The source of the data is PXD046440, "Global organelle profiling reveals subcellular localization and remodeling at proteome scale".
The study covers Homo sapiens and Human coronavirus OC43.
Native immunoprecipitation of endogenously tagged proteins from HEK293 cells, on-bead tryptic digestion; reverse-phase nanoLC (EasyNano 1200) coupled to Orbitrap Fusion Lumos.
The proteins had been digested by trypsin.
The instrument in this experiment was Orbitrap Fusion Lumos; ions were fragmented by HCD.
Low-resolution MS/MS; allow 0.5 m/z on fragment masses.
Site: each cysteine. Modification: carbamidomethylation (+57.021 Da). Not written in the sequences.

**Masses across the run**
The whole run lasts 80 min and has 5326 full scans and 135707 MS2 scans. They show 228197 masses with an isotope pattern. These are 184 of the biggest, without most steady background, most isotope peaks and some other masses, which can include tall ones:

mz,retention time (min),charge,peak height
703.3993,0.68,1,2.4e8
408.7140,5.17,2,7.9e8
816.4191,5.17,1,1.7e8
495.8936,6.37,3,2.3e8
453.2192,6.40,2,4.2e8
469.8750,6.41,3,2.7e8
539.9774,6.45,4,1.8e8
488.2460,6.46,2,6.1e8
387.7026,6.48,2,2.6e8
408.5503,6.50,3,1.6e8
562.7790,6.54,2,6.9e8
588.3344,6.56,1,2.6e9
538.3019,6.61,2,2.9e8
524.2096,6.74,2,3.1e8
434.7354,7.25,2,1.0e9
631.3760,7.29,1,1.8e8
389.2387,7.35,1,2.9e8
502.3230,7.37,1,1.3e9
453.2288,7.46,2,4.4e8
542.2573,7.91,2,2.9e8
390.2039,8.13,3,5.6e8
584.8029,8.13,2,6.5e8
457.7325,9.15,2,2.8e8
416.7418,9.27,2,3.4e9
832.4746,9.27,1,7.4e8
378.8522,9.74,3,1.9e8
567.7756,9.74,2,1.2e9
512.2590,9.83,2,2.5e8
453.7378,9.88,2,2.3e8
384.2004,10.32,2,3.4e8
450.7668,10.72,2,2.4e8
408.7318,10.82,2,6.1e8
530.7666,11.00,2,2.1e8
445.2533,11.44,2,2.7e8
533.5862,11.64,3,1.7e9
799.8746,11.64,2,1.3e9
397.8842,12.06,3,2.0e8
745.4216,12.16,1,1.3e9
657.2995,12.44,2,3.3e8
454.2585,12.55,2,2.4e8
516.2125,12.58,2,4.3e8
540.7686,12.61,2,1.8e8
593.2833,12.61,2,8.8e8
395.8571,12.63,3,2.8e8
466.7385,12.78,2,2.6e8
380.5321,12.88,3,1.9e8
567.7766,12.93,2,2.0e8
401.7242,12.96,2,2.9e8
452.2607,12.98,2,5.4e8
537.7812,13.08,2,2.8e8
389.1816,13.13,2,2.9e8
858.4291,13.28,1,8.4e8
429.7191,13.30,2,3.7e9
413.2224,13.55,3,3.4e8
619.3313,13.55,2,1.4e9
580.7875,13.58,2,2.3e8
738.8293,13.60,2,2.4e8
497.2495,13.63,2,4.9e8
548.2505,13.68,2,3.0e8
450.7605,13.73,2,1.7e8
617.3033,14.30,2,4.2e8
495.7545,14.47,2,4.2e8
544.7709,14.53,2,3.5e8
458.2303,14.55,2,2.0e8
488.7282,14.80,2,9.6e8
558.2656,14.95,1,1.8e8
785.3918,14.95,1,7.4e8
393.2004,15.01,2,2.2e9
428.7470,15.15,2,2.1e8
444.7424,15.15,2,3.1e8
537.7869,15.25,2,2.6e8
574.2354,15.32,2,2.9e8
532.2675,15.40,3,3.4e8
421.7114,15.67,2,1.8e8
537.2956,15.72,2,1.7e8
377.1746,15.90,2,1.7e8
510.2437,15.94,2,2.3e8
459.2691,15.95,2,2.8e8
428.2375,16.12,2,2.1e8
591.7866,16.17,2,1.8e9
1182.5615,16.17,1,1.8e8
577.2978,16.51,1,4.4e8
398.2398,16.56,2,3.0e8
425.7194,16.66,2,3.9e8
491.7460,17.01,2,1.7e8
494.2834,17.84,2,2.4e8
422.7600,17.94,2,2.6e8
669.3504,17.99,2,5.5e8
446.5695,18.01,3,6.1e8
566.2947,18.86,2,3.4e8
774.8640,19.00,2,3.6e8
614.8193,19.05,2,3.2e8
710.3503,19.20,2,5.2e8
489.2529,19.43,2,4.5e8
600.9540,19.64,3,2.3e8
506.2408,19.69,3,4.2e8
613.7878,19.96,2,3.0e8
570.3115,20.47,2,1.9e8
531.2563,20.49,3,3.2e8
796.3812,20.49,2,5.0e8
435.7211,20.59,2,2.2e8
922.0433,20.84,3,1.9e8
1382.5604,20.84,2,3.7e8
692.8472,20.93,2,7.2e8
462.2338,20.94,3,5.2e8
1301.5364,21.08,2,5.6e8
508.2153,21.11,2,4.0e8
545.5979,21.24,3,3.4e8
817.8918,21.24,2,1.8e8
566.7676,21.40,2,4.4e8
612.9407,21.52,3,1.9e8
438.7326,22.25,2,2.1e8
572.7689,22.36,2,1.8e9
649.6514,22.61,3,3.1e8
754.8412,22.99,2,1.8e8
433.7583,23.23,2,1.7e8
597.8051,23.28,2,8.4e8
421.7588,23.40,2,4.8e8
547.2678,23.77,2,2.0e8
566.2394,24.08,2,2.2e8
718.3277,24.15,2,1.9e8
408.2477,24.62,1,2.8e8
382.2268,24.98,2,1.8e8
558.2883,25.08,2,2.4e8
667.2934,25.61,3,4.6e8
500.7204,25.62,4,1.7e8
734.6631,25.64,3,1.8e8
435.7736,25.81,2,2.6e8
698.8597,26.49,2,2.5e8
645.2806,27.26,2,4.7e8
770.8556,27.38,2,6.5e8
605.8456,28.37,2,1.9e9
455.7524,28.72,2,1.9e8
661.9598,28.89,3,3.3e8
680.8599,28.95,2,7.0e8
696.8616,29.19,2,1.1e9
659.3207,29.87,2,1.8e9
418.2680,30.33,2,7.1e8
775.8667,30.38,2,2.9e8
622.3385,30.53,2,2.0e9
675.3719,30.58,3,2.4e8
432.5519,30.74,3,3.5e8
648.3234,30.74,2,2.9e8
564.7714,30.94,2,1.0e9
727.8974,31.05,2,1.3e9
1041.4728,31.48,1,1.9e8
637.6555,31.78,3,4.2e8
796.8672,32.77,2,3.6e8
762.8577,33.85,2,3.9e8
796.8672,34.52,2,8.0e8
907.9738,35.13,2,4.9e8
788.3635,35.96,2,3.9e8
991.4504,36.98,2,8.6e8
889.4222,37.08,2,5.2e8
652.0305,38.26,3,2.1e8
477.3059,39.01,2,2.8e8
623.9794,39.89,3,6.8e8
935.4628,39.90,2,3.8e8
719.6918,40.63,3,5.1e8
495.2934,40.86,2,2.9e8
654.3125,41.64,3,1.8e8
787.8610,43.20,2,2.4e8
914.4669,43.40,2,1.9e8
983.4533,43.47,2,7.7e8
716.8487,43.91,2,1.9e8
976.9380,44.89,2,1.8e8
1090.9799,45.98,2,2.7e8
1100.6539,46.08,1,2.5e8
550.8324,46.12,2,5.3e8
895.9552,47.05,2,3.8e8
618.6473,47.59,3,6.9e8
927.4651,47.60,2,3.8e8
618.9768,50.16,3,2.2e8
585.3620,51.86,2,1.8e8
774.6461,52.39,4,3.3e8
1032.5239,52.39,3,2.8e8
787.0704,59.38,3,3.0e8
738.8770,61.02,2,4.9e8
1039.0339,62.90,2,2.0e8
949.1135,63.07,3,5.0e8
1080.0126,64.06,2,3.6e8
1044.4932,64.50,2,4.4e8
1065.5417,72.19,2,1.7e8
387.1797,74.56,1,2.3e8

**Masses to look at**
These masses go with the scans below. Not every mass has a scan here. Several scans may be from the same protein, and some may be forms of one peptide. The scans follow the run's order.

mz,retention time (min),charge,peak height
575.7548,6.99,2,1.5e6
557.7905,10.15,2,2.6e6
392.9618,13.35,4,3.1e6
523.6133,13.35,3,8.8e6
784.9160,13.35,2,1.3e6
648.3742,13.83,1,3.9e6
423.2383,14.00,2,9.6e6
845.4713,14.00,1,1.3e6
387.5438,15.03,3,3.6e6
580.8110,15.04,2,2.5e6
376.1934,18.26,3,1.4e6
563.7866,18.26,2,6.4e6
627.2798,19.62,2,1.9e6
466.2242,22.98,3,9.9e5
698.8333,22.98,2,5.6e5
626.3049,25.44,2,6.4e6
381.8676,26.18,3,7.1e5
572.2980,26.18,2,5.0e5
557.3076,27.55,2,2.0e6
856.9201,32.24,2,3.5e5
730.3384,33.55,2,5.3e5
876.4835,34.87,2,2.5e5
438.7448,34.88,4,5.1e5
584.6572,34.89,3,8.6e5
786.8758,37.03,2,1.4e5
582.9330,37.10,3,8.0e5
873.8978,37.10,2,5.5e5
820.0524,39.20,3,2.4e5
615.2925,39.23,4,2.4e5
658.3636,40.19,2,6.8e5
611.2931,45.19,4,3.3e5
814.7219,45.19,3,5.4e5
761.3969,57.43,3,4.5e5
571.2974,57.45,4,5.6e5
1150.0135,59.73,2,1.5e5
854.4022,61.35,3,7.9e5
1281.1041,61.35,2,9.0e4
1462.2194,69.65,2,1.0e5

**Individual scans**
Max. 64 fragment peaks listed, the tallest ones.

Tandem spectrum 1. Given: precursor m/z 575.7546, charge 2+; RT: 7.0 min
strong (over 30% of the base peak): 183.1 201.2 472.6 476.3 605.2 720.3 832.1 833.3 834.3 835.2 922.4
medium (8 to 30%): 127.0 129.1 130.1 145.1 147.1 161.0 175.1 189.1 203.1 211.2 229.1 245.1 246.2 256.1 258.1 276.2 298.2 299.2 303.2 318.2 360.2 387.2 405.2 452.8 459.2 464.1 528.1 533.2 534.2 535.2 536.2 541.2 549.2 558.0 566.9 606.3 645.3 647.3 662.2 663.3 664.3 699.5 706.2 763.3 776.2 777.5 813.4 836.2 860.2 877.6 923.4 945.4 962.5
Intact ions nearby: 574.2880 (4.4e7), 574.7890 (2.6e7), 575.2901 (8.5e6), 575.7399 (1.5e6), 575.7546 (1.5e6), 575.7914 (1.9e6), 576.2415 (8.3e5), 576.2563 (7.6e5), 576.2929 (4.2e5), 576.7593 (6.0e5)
Match: GSENGTPM(ox)DVK - firm, 99%
Source protein: WD repeat-containing protein 62 (WDR62, O43379)
Explained peaks:
b2-18: 127.0
y1-18: 129.1
b2: 145.1
y1: 147.1
y2-17: 229.1
y2: 246.2
b3-18: 256.1
y5(2+): 303.2
a4: 360.2
parent-18(2+): 566.9
y5: 605.2
y5 iso1: 606.3
y6: 706.2
y7: 763.3

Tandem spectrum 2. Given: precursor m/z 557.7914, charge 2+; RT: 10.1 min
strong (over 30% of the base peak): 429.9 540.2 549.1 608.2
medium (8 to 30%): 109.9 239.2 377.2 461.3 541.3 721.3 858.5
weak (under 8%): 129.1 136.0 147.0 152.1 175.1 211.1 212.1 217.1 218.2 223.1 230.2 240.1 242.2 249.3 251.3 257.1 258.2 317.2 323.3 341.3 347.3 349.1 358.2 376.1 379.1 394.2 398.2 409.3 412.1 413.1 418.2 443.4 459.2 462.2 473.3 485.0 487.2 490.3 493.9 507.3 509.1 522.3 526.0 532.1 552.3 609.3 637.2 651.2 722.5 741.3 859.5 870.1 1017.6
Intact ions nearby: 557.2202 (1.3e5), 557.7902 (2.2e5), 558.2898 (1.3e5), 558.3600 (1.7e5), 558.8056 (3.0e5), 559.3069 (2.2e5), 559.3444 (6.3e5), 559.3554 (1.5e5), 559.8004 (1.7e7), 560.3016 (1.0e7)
Match: QQHIFNTAR - firm, 99%
Source protein: WD repeat-containing protein 62 (WDR62, O43379)
Explained peaks:
imm H: 109.9
y1: 175.1
b2-18: 239.2
b2: 257.1
y3: 347.3
b3-18: 376.1
b3-17: 377.2
b3: 394.2
y7(2+): 429.9
y4: 461.3
b4-17: 490.3
b4: 507.3
parent-18(2+): 549.1
y5: 608.2
y5 iso1: 609.3
y6: 721.3
y6 iso1: 722.5
y7: 858.5
y7 iso1: 859.5

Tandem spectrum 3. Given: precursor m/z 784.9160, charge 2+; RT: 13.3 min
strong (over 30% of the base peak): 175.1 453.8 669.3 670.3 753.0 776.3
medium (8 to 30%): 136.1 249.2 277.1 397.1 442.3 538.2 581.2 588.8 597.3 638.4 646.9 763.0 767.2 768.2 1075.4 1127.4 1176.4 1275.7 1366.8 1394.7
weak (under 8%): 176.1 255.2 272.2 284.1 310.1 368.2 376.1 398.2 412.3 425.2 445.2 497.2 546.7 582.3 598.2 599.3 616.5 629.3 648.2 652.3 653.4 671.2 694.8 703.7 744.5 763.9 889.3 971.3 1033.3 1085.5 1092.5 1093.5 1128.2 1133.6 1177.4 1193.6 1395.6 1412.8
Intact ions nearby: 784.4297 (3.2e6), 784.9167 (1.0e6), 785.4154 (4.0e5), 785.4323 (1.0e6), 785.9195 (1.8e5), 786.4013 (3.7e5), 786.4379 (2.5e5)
Match: YIVTGENGHRPAVR - firm, 99%
Source protein: WD repeat-containing protein 62 (WDR62, O43379)
Explained peaks:
y1: 175.1
a2: 249.2
b2: 277.1
b3: 376.1
y7(2+): 397.1
y4-17: 425.2
y4: 442.3
y8(2+): 453.8
y10-18(2+) or y10-17(2+): 538.2
y10(2+): 546.7
y11-18(2+) or y11-17(2+): 588.8
y11(2+): 597.3
y12(2+): 646.9
parent-18(2+): 776.3
b9: 971.3
y10-17: 1075.4
y10: 1092.5
b10: 1127.4
y11: 1193.6
y12-17: 1275.7
b13: 1394.7
b13 iso1: 1395.6

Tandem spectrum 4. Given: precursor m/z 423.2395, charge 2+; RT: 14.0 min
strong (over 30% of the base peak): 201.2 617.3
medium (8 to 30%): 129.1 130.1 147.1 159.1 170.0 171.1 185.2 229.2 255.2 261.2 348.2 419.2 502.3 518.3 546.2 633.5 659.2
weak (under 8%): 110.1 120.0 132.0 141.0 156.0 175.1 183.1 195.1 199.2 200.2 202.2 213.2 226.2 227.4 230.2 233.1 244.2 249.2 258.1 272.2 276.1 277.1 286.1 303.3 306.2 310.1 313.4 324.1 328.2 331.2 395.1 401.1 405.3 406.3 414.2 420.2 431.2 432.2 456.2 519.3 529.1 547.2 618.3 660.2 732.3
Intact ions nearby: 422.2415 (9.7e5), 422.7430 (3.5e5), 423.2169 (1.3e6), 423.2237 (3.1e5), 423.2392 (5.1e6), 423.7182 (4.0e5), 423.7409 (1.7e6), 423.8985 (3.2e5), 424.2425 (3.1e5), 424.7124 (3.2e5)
Match: DIVVASNK - firm, 99%
Source protein: WD repeat-containing protein 62 (WDR62, O43379)
Explained peaks:
y1-18: 129.1
y1: 147.1
a2: 201.2
b2: 229.2
y2: 261.2
b3-18: 310.1
b3: 328.2
y3: 348.2
y4: 419.2
y4 iso1: 420.2
y5: 518.3
y5 iso1: 519.3
y6: 617.3
y6 iso1: 618.3

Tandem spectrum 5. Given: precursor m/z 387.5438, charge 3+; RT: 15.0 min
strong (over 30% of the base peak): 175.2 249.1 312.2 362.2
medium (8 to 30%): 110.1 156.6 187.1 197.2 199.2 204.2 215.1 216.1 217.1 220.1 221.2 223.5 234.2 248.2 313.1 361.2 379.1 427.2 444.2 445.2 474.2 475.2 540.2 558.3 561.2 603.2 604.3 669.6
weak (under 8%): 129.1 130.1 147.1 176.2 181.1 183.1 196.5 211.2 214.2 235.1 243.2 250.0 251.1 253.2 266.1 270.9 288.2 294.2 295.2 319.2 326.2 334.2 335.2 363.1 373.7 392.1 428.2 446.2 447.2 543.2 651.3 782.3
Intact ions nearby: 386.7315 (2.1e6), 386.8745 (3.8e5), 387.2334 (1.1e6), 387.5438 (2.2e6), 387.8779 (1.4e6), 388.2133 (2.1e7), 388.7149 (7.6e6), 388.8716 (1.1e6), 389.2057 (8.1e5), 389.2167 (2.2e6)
Match: QHLLEIDHR - firm, 99%
Source protein: WD repeat-containing protein 62 (WDR62, O43379)
Explained peaks:
imm H: 110.1
y2(2+): 156.6
y1: 175.2
b2-18: 248.2
b2-17: 249.1
b2: 266.1
y4(2+): 270.9
y2-18: 294.2
y2: 312.2
y5(2+): 335.2
b3-18: 361.2
b3-17: 362.2
b3-17 iso1: 363.1
b3: 379.1
y3: 427.2
y3 iso1: 428.2
b4-18: 474.2
y4: 540.2

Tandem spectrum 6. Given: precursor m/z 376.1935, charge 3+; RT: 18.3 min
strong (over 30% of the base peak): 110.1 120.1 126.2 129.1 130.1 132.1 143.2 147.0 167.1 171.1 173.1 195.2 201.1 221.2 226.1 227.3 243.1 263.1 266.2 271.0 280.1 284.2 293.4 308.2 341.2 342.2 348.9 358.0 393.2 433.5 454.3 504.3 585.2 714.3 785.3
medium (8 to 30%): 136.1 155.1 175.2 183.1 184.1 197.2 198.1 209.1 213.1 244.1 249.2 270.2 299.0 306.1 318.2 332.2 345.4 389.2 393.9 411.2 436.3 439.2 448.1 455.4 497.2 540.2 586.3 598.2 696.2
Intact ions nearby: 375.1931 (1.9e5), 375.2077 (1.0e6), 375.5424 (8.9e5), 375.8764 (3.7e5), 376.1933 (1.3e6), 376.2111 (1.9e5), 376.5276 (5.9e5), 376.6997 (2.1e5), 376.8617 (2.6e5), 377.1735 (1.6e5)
Match: NQVAEMLGHK - firm, 99%
Source protein: WD repeat-containing protein 62 (WDR62, O43379)
Explained peaks:
imm H: 110.1
y1-18: 129.1
y1: 147.0
b2: 243.1
y2-18: 266.2
y2: 284.2
y5(2+): 293.4
y3: 341.2
y6(2+): 358.0
y7(2+): 393.2
b7(2+): 393.9
y4-18: 436.3
y4: 454.3
y4 iso1: 455.4
y5: 585.2
y5 iso1: 586.3
y6: 714.3
y7: 785.3

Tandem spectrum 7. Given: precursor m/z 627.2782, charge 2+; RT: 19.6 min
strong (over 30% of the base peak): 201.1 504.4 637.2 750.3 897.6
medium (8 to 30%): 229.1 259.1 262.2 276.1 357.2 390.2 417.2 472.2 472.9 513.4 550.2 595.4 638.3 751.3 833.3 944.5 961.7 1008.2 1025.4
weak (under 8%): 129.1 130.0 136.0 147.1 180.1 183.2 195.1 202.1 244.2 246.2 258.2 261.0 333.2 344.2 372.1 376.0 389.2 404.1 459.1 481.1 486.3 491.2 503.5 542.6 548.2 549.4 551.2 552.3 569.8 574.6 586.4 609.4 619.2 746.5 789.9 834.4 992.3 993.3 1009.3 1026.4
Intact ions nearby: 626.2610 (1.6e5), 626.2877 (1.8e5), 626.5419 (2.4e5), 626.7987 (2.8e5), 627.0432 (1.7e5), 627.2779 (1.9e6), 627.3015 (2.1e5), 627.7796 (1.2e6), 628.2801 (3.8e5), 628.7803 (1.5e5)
Match: DIQM(ox)ISCGADK - firm, 99%
Source protein: WD repeat-containing protein 62 (WDR62, O43379)
Explained peaks:
y1-18: 129.1
y1: 147.1
a2: 201.1
b2: 229.1
y2: 262.2
y3: 333.2
b3: 357.2
y4-18: 372.1
y4: 390.2
b4-18: 486.3
b4 or y9-18(2+): 504.4
y9(2+): 513.4
y5: 550.2
y5 iso1: 551.2
y10(2+): 569.8
y6: 637.2
y6 iso1: 638.3
y7: 750.3
y7 iso1: 751.3
y8: 897.6
b9: 992.3
y9: 1025.4
y9 iso1: 1026.4

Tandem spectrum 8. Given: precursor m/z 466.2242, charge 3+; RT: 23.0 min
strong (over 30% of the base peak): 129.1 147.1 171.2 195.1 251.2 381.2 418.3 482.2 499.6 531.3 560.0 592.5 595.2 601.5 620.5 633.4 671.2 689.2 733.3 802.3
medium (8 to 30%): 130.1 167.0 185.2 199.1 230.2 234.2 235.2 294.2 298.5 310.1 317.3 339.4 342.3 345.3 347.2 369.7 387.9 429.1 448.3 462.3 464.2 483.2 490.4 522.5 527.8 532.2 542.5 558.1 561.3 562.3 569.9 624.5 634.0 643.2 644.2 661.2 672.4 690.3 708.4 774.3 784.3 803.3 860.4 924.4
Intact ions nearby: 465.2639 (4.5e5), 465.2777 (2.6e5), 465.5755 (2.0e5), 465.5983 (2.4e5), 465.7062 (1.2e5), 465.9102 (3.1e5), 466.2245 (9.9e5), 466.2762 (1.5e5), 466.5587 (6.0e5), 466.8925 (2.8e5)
Match: MFGHSEIITSM(ox)K - firm, 99%
Source protein: WD repeat-containing protein 62 (WDR62, O43379)
Explained peaks:
y1-18: 129.1
y1: 147.1
a2: 251.2
y2: 294.2
b6(2+): 345.3
y3: 381.2
y4: 482.2
y4 iso1: 483.2
y9(2+): 531.3
y10(2+) or b5: 560.0
y5: 595.2
y11(2+): 633.4
b6: 689.2
b6 iso1: 690.3
y6: 708.4
b7-18: 784.3
b7: 802.3
b7 iso1: 803.3
y8: 924.4

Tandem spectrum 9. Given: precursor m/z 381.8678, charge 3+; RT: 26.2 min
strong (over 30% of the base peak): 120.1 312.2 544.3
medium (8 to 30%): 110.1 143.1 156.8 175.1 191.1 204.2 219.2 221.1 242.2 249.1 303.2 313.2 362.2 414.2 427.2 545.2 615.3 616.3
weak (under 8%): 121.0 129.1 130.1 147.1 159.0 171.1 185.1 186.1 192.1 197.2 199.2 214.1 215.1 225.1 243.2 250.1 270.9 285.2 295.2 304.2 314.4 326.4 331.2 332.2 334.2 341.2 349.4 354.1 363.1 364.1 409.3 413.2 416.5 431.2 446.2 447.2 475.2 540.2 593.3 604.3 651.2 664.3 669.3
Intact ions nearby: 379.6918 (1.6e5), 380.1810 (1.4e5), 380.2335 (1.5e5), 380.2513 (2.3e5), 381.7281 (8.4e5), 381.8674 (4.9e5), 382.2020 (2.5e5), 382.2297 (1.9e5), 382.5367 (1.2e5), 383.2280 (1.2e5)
Against scan 5, this peptide measures about 17.03 Da lighter. Shared peaks include scan 5's y1, y2, y2(2+), y3 and y4. Moved by the same mass: scan 5's b2 to 249.1, b3 to 362.2.
Match: (pyro)-QHLLEIDHR - firm, 99%
Source protein: WD repeat-containing protein 62 (WDR62, O43379)
Explained peaks:
imm H: 110.1
y2(2+): 156.8
y1: 175.1
a2: 221.1
b2: 249.1
y2-17: 295.2
y2: 312.2
a3: 334.2
b3: 362.2
b3 iso1: 363.1
y3: 427.2
b4: 475.2
y4: 540.2
b5: 604.3
y5: 669.3

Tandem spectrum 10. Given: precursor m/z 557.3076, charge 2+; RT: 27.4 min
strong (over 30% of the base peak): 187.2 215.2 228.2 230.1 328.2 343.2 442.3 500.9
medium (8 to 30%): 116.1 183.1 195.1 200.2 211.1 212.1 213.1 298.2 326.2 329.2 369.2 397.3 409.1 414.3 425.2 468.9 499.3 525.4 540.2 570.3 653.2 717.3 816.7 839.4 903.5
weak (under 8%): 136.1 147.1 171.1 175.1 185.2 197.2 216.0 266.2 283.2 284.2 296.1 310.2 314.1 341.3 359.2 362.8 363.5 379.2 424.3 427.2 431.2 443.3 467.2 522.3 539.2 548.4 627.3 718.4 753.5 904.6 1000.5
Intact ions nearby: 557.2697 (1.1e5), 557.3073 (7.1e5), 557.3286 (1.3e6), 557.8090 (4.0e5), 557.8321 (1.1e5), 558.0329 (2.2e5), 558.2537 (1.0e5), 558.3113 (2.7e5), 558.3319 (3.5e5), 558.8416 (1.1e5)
Match: LPSVM(ox)AGVPAR - firm, 99%
Source protein: WD repeat-containing protein 62 (WDR62, O43379)
Explained peaks:
y1: 175.1
a2: 183.1
b2: 211.1
y2-18: 228.2
b3: 298.2
y3-17: 326.2
y3: 343.2
y7(2+): 359.2
a4: 369.2
b4-18: 379.2
b4: 397.3
y4-18: 424.3
y4-17: 425.2
y4: 442.3
y4 iso1: 443.3
y5: 499.3
y10(2+): 500.9
parent-18(2+): 548.4
y6: 570.3
y7: 717.3
y7 iso1: 718.4
b8-18: 753.5
y9: 903.5
y9 iso1: 904.6
y10: 1000.5

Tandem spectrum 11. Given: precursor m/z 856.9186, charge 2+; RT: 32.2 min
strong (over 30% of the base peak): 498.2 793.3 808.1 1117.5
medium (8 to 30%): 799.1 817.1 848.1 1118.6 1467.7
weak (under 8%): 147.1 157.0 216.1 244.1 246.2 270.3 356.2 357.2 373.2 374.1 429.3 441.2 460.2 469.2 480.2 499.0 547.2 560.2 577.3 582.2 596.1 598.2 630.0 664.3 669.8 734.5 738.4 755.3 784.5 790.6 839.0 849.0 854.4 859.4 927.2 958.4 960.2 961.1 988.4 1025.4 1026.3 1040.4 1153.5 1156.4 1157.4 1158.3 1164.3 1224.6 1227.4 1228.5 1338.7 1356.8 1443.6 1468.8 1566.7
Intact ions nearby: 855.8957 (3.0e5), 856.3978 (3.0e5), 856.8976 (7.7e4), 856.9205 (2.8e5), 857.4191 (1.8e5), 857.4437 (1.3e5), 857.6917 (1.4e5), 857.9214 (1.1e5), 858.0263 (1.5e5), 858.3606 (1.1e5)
Match: RGQSS(ph)PPPAPPICLR - fair, 65%
Source protein: WD repeat-containing protein 62 (WDR62, O43379), if the peptide is right
Explained peaks:
y1-18: 157.0
y2-18: 270.3
b4: 429.3
b5-98: 498.2
b5-98 iso1: 499.0
b5: 596.1
b13-98(2+): 664.3
y6-17: 738.4
y6: 755.3
parent-98(2+): 808.1
parent-18(2+): 848.1
a8: 859.4
b9: 958.4
y10: 1117.5
y10 iso1: 1118.6

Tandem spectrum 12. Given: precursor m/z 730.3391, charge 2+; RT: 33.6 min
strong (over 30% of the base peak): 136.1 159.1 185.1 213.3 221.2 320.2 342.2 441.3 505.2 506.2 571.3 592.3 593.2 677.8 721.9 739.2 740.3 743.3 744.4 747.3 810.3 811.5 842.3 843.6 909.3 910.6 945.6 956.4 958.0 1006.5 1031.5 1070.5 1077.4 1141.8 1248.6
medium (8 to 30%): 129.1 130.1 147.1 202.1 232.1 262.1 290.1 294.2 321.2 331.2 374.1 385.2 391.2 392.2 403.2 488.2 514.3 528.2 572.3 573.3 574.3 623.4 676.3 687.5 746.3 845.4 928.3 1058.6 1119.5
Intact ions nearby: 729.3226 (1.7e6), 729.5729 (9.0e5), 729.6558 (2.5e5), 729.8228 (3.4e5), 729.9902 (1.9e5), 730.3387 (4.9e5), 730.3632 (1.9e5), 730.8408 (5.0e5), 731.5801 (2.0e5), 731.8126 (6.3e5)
Match: YGVACVAFSPNM(ox)K - firm, 99%
Source protein: WD repeat-containing protein 62 (WDR62, O43379)
Explained peaks:
y1-18: 129.1
y1-17: 130.1
y1: 147.1
b2: 221.2
y2: 294.2
b3: 320.2
b4: 391.2
y4-17: 488.2
y4: 505.2
y5: 592.3
y5 iso1: 593.2
y6: 739.2
y7: 810.3
y8: 909.3

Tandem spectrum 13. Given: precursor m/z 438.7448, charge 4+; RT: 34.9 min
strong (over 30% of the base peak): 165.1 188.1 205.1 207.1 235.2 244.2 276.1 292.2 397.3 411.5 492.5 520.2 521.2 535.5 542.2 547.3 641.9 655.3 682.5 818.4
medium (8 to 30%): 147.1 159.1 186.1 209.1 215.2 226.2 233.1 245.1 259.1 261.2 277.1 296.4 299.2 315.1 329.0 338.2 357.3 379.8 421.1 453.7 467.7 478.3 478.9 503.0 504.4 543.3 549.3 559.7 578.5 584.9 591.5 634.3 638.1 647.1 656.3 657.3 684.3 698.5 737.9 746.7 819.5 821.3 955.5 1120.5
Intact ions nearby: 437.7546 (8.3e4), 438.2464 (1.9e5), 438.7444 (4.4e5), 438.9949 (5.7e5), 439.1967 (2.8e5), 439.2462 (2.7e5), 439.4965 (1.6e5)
Match: IFQAHSLHYLANLPK - firm, 99%
Source protein: WD repeat-containing protein 62 (WDR62, O43379)
Explained peaks:
y1: 147.1
y2-18: 226.2
a2: 233.1
y2: 244.2
b2: 261.2
b5(2+): 299.2
y3: 357.3
b8(2+): 467.7
y8(2+): 478.3
y5: 542.2
y5 iso1: 543.3
y14(3+): 547.3
b9(2+): 549.3
y10(2+): 578.5
y11(2+): 647.1
y6: 655.3
y6 iso1: 656.3
y12(2+): 682.5
b6: 684.3
b12(2+): 698.5
y7: 818.4
y7 iso1: 819.5
y8: 955.5

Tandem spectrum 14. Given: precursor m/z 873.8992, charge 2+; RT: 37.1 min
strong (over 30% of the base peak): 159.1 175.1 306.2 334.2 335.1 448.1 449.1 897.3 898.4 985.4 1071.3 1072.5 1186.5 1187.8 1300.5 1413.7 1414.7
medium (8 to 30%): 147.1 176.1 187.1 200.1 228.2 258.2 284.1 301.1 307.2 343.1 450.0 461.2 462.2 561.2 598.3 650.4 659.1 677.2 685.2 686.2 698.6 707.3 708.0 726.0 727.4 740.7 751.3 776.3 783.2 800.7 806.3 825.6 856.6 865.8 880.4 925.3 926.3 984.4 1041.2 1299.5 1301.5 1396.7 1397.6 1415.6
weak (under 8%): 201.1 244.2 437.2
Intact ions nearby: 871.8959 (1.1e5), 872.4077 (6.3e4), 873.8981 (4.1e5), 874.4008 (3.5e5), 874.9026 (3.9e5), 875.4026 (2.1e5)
Match: FWNLDSSPDSHWQK - firm, 99%
Source protein: WD repeat-containing protein 62 (WDR62, O43379)
Explained peaks:
y1: 147.1
imm W: 159.1
a2: 306.2
b2: 334.2
b3: 448.1
y3: 461.2
y3 iso1: 462.2
b4: 561.2
y4: 598.3
y11(2+): 650.4
b5-17: 659.1
y5: 685.2
y12(2+): 707.3
y6-17: 783.2
y7-17: 880.4
y7: 897.3
y8: 984.4
y9: 1071.3
y10: 1186.5
y11: 1299.5
y12-17: 1396.7
y12: 1413.7

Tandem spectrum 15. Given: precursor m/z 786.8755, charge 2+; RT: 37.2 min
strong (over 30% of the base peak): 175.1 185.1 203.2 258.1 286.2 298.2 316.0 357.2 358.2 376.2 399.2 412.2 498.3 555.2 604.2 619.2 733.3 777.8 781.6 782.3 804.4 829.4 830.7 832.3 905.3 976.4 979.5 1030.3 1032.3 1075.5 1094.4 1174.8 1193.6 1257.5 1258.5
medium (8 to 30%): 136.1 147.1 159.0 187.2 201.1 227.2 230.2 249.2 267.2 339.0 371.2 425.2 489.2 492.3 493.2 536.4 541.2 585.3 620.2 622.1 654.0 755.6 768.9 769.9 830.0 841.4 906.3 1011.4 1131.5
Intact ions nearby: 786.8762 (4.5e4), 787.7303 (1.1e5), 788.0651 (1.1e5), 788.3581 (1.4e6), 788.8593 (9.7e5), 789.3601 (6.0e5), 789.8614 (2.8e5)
Match: TTLYDM(ox)DIDITQK - firm, 99%
Source protein: WD repeat-containing protein 62 (WDR62, O43379)
Explained peaks:
imm Y: 136.1
y1: 147.1
a2: 175.1
b2-18: 185.1
b2: 203.2
b3: 316.0
y3: 376.2
y4: 489.2
y5: 604.2
parent-18(2+): 777.8
y7: 832.3
y8: 979.5
y9: 1094.4
y10: 1257.5
y10 iso1: 1258.5

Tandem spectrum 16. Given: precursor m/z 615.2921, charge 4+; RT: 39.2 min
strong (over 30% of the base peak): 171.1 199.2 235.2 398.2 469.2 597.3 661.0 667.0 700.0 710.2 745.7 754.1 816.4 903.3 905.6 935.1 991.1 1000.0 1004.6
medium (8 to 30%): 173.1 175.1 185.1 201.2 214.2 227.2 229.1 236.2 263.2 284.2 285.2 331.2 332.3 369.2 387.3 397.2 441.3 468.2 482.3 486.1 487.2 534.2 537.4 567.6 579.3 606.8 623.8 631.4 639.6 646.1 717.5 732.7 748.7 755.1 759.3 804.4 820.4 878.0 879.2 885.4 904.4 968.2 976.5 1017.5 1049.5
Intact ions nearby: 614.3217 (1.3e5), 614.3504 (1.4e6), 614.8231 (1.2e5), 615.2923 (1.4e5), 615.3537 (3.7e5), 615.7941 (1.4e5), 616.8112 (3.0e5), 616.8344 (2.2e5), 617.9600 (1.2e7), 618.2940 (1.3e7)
Match: VVYVENDIQHLQDM(ox)SHFPDR - firm, 99%
Source protein: WD repeat-containing protein 62 (WDR62, O43379)
Explained peaks:
a2: 171.1
y1: 175.1
b2: 199.2
y3-18: 369.2
y3: 387.3
y4: 534.2
y15(3+): 623.8
y10(2+): 631.4
y16(3+): 667.0
y11(2+) or y17(3+): 700.0
y18(3+): 754.1
y13(2+): 820.4
y14(2+): 878.0
y7: 905.6
y15(2+): 935.1

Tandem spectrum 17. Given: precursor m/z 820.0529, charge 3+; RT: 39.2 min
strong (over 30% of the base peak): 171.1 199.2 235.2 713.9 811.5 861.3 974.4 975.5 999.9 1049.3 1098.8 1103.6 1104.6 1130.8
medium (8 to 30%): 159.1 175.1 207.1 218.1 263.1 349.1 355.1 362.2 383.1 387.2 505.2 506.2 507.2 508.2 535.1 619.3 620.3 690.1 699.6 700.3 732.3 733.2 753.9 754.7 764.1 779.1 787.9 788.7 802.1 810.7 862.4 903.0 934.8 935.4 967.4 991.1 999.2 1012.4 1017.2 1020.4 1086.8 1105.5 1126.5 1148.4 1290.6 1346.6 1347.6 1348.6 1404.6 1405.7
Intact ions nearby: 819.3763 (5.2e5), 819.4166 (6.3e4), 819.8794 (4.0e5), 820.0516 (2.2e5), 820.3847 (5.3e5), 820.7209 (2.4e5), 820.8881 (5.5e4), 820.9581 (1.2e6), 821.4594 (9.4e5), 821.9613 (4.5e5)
Same neutral mass as scan 16, in a different charge state and at about the same time. The peaks in common include that scan's b2, y1, y3 and y15(2+).
Match: VVYVENDIQHLQDM(ox)SHFPDR - firm, 99%
Source protein: WD repeat-containing protein 62 (WDR62, O43379)
Explained peaks:
a2: 171.1
y1: 175.1
b2: 199.2
b3: 362.2
y3: 387.2
y12(2+): 764.1
y13-18(2+): 811.5
y15(2+): 934.8
y16(2+): 999.9
y8: 1020.4
y17(2+): 1049.3
y18(2+): 1130.8
y9: 1148.4

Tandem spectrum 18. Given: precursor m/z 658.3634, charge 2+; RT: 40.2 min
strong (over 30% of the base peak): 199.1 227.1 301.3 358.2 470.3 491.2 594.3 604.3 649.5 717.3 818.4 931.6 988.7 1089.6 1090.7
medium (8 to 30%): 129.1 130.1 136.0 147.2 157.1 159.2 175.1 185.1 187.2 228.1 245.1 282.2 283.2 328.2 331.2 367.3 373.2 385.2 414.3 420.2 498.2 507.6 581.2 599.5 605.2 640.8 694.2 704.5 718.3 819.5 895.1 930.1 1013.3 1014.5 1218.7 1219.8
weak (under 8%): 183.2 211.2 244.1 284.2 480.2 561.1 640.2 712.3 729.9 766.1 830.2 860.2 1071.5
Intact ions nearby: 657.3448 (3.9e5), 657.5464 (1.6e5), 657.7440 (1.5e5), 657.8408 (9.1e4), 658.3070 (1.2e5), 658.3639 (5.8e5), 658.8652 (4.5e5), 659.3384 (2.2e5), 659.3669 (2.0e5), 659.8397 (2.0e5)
Match: PETGLTLLASASR - firm, 99%
Source protein: WD repeat-containing protein 62 (WDR62, O43379)
Explained peaks:
y1-18: 157.1
y1: 175.1
a2: 199.1
b2: 227.1
y2-18: 244.1
y2-17: 245.1
b3: 328.2
b4-18: 367.3
b4: 385.2
y4: 420.2
a5: 470.3
b5-18: 480.2
y5: 491.2
b5: 498.2
b6-18: 581.2
y6: 604.3
y6 iso1: 605.2
parent-18(2+): 649.5
b7: 712.3
y7: 717.3
y7 iso1: 718.3
y8: 818.4
y8 iso1: 819.5
y9: 931.6
y10: 988.7
y11: 1089.6
y11 iso1: 1090.7
y12: 1218.7
y12 iso1: 1219.8

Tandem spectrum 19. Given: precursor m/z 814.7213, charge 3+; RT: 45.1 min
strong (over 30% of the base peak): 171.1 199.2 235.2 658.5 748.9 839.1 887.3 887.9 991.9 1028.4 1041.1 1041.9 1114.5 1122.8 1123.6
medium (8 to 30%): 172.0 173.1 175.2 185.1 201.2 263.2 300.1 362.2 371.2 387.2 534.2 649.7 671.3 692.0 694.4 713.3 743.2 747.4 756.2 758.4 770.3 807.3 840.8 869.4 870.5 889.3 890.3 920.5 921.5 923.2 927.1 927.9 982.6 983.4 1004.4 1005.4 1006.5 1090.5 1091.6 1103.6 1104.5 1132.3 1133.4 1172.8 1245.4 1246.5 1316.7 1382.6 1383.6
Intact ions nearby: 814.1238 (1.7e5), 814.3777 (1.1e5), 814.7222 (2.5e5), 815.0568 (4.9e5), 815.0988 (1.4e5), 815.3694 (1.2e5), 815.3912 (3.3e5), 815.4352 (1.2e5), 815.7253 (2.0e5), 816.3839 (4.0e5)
Compared with scan 17, this peptide measures about 15.99 Da lighter. Shared peaks include scan 17's b2, b3, y1 and y3. Shifted by that mass, divided by the ion's charge: scan 17's y8 to 1004.4, y12(2+) to 756.2, y15(2+) to 927.1, y16(2+) to 991.9, y17(2+) to 1041.1.
Match: VVYVENDIQHLQDMSHFPDR - firm, 99%
Source protein: WD repeat-containing protein 62 (WDR62, O43379)
Explained peaks:
a2: 171.1
y1: 175.2
b2: 199.2
b3: 362.2
y3: 387.2
y4: 534.2
y5: 671.3
y11(2+): 692.0
y17(3+): 694.4
y18(3+): 748.9
y12(2+): 756.2
y6: 758.4
y15(2+): 927.1
y16-18(2+): 982.6
y16(2+): 991.9
y8: 1004.4
b17(2+): 1028.4
y17(2+): 1041.1
y9-18: 1114.5
y18(2+): 1122.8
y11: 1382.6
y11 iso1: 1383.6

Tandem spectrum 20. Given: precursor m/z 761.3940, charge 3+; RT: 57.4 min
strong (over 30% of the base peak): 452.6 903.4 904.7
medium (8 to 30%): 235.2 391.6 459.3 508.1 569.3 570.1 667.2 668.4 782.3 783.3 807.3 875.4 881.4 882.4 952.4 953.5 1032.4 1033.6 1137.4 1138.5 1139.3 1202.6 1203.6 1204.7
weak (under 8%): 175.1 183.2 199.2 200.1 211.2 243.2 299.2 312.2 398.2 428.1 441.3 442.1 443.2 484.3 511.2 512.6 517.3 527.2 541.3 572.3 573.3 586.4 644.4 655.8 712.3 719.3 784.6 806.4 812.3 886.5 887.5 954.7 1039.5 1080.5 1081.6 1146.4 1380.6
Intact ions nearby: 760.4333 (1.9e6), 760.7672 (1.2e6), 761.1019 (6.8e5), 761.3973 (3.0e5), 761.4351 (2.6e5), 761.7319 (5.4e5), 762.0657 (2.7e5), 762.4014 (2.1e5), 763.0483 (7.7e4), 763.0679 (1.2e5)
Match: PHYLGVDVAQGLEPSFLFHR - firm, 99%
Source protein: WD repeat-containing protein 62 (WDR62, O43379)
Explained peaks:
y1: 175.1
y2: 312.2
b7(2+): 391.6
b3: 398.2
y3-17: 442.1
y7(2+): 452.6
y3: 459.3
b4: 511.2
b11(2+): 569.3
y4: 572.3
y9(2+): 573.3
b6: 667.2
y5: 719.3
b7 or b15(2+): 782.3
y6: 806.4
b8: 881.4
y7: 903.4
b9: 952.4
y8: 1032.4
b10: 1080.5
b11: 1137.4
y10: 1202.6

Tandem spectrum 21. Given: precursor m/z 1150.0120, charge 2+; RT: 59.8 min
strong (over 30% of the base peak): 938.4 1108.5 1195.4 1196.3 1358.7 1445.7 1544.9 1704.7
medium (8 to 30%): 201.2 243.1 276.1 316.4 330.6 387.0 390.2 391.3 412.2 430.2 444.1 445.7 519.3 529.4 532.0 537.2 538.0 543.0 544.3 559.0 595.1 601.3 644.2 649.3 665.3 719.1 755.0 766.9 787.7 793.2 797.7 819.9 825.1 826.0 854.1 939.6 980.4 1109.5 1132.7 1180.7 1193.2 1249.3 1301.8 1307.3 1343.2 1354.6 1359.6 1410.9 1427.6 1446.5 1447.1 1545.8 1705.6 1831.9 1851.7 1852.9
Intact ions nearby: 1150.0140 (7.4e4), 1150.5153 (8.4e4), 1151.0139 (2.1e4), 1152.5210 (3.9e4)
Match: MAGSTFCVSYSGLLCQFNEK - firm, 99%
Source protein: WD repeat-containing protein 62 (WDR62, O43379)
Explained peaks:
y2: 276.1
y3: 390.2
b5-18: 430.2
y4-18: 519.3
y4: 537.2
b6: 595.1
y5: 665.3
y7: 938.4
y9: 1108.5
y9 iso1: 1109.5
y10: 1195.4
y10 iso1: 1196.3
y11: 1358.7
y11 iso1: 1359.6
y12-18: 1427.6
y12: 1445.7
y12 iso1: 1446.5
y13: 1544.9
y13 iso1: 1545.8
y14: 1704.7
y14 iso1: 1705.6
y15: 1851.7

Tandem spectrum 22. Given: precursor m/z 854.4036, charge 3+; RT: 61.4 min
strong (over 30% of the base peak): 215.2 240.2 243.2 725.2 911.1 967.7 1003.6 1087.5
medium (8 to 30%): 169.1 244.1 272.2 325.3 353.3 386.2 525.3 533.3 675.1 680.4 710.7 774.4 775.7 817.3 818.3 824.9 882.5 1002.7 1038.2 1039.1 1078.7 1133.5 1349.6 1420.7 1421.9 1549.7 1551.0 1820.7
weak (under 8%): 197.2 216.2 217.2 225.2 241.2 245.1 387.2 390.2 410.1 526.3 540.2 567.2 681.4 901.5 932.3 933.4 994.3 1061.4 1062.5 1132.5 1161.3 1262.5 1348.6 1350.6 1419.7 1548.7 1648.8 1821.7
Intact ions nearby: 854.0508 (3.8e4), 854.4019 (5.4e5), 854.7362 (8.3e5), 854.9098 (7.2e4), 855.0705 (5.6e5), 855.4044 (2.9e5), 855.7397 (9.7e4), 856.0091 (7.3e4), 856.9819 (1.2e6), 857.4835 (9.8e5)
Match: ELFPAALGDVEASEAEDHFFNPR - firm, 99%
Source protein: a variant or close relative of WD repeat-containing protein 62 (WDR62, O43379)
Explained peaks:
a2: 215.2
b2-18: 225.2
b2: 243.2
y2: 272.2
y3: 386.2
b3: 390.2
y4: 533.3
b5-18: 540.2
y11(2+): 675.1
y5: 680.4
y12(2+): 710.7
y6: 817.3
y16-18(2+): 901.5
y18(2+): 1002.7
y19(2+): 1038.2
y8: 1061.4
y9: 1132.5
y11: 1348.6
y12: 1419.7
y13: 1548.7

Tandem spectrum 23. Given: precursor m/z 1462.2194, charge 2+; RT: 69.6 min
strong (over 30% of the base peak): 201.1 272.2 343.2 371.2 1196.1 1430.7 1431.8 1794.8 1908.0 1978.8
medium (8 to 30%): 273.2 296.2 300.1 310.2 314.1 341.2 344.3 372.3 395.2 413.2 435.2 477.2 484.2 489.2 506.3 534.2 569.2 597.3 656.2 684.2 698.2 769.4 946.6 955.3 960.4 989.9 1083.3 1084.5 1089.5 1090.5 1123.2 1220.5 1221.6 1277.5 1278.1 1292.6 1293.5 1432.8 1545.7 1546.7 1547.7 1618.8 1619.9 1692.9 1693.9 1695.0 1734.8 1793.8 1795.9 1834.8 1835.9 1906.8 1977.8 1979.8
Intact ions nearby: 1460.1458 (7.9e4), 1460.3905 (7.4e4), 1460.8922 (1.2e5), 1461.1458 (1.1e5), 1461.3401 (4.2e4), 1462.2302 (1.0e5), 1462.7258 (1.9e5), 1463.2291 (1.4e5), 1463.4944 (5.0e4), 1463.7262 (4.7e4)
Match: AEAVYPDTVALTFDPIHQWLSCVYK - firm, 99%
Source protein: WD repeat-containing protein 62 (WDR62, O43379)
Explained peaks:
b2: 201.1
b3: 272.2
y2: 310.2
a4: 343.2
b4: 371.2
b4 iso1: 372.3
a5: 506.3
b5: 534.2
y4: 569.2
y5: 656.2
y6: 769.4
b9: 946.6
y7: 955.3
y18(2+): 1089.5
y9: 1220.5
y11: 1430.7
y12: 1545.7
y13: 1692.9
y14: 1793.8
y15: 1906.8

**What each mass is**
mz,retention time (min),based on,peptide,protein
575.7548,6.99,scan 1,GSENGTPM(ox)DVK,WDR62
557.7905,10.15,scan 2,QQHIFNTAR,WDR62
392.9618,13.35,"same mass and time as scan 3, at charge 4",YIVTGENGHRPAVR,WDR62
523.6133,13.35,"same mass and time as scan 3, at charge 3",YIVTGENGHRPAVR,WDR62
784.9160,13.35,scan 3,YIVTGENGHRPAVR,WDR62
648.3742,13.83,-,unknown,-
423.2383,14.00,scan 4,DIVVASNK,WDR62
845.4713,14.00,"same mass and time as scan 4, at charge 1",DIVVASNK,WDR62
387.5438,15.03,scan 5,QHLLEIDHR,WDR62
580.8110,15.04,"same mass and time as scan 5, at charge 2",QHLLEIDHR,WDR62
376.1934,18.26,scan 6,NQVAEMLGHK,WDR62
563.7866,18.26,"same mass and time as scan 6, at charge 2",NQVAEMLGHK,WDR62
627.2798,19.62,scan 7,DIQM(ox)ISCGADK,WDR62
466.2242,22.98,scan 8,MFGHSEIITSM(ox)K,WDR62
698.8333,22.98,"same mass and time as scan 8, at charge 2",MFGHSEIITSM(ox)K,WDR62
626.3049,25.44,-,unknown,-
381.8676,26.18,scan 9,(pyro)-QHLLEIDHR,WDR62
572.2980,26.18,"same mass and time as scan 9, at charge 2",(pyro)-QHLLEIDHR,WDR62
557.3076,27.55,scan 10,LPSVM(ox)AGVPAR,WDR62
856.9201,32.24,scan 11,RGQSS(ph)PPPAPPICLR (uncertain),"WDR62, if the peptide is right"
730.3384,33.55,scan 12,YGVACVAFSPNM(ox)K,WDR62
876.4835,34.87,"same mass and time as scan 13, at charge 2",IFQAHSLHYLANLPK,WDR62
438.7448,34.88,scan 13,IFQAHSLHYLANLPK,WDR62
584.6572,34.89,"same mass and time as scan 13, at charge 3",IFQAHSLHYLANLPK,WDR62
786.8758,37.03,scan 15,TTLYDM(ox)DIDITQK,WDR62
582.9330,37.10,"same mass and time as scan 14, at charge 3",FWNLDSSPDSHWQK,WDR62
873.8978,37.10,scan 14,FWNLDSSPDSHWQK,WDR62
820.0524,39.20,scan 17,VVYVENDIQHLQDM(ox)SHFPDR,WDR62
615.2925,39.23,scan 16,VVYVENDIQHLQDM(ox)SHFPDR,WDR62
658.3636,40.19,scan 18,PETGLTLLASASR,WDR62
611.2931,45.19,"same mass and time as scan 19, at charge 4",VVYVENDIQHLQDMSHFPDR,WDR62
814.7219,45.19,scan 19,VVYVENDIQHLQDMSHFPDR,WDR62
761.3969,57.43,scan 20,PHYLGVDVAQGLEPSFLFHR,WDR62
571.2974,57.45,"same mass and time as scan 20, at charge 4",PHYLGVDVAQGLEPSFLFHR,WDR62
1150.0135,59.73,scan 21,MAGSTFCVSYSGLLCQFNEK,WDR62
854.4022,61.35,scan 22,ELFPAALGDVEASEAEDHFFNPR,a variant or close relative of WDR62
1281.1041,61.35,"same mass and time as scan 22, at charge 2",ELFPAALGDVEASEAEDHFFNPR,a variant or close relative of WDR62
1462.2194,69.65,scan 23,AEAVYPDTVALTFDPIHQWLSCVYK,WDR62

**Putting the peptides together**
- Scans 1, 2, 3, 4, 5, 6, 7, 8, 9, 10, 12, 13, 14, 15, 16, 17, 18, 19, 20, 21, 22 and 23: 19 peptides of WD repeat-containing protein 62 (WDR62, O43379) or of its close relatives. Scan 11 may belong here too.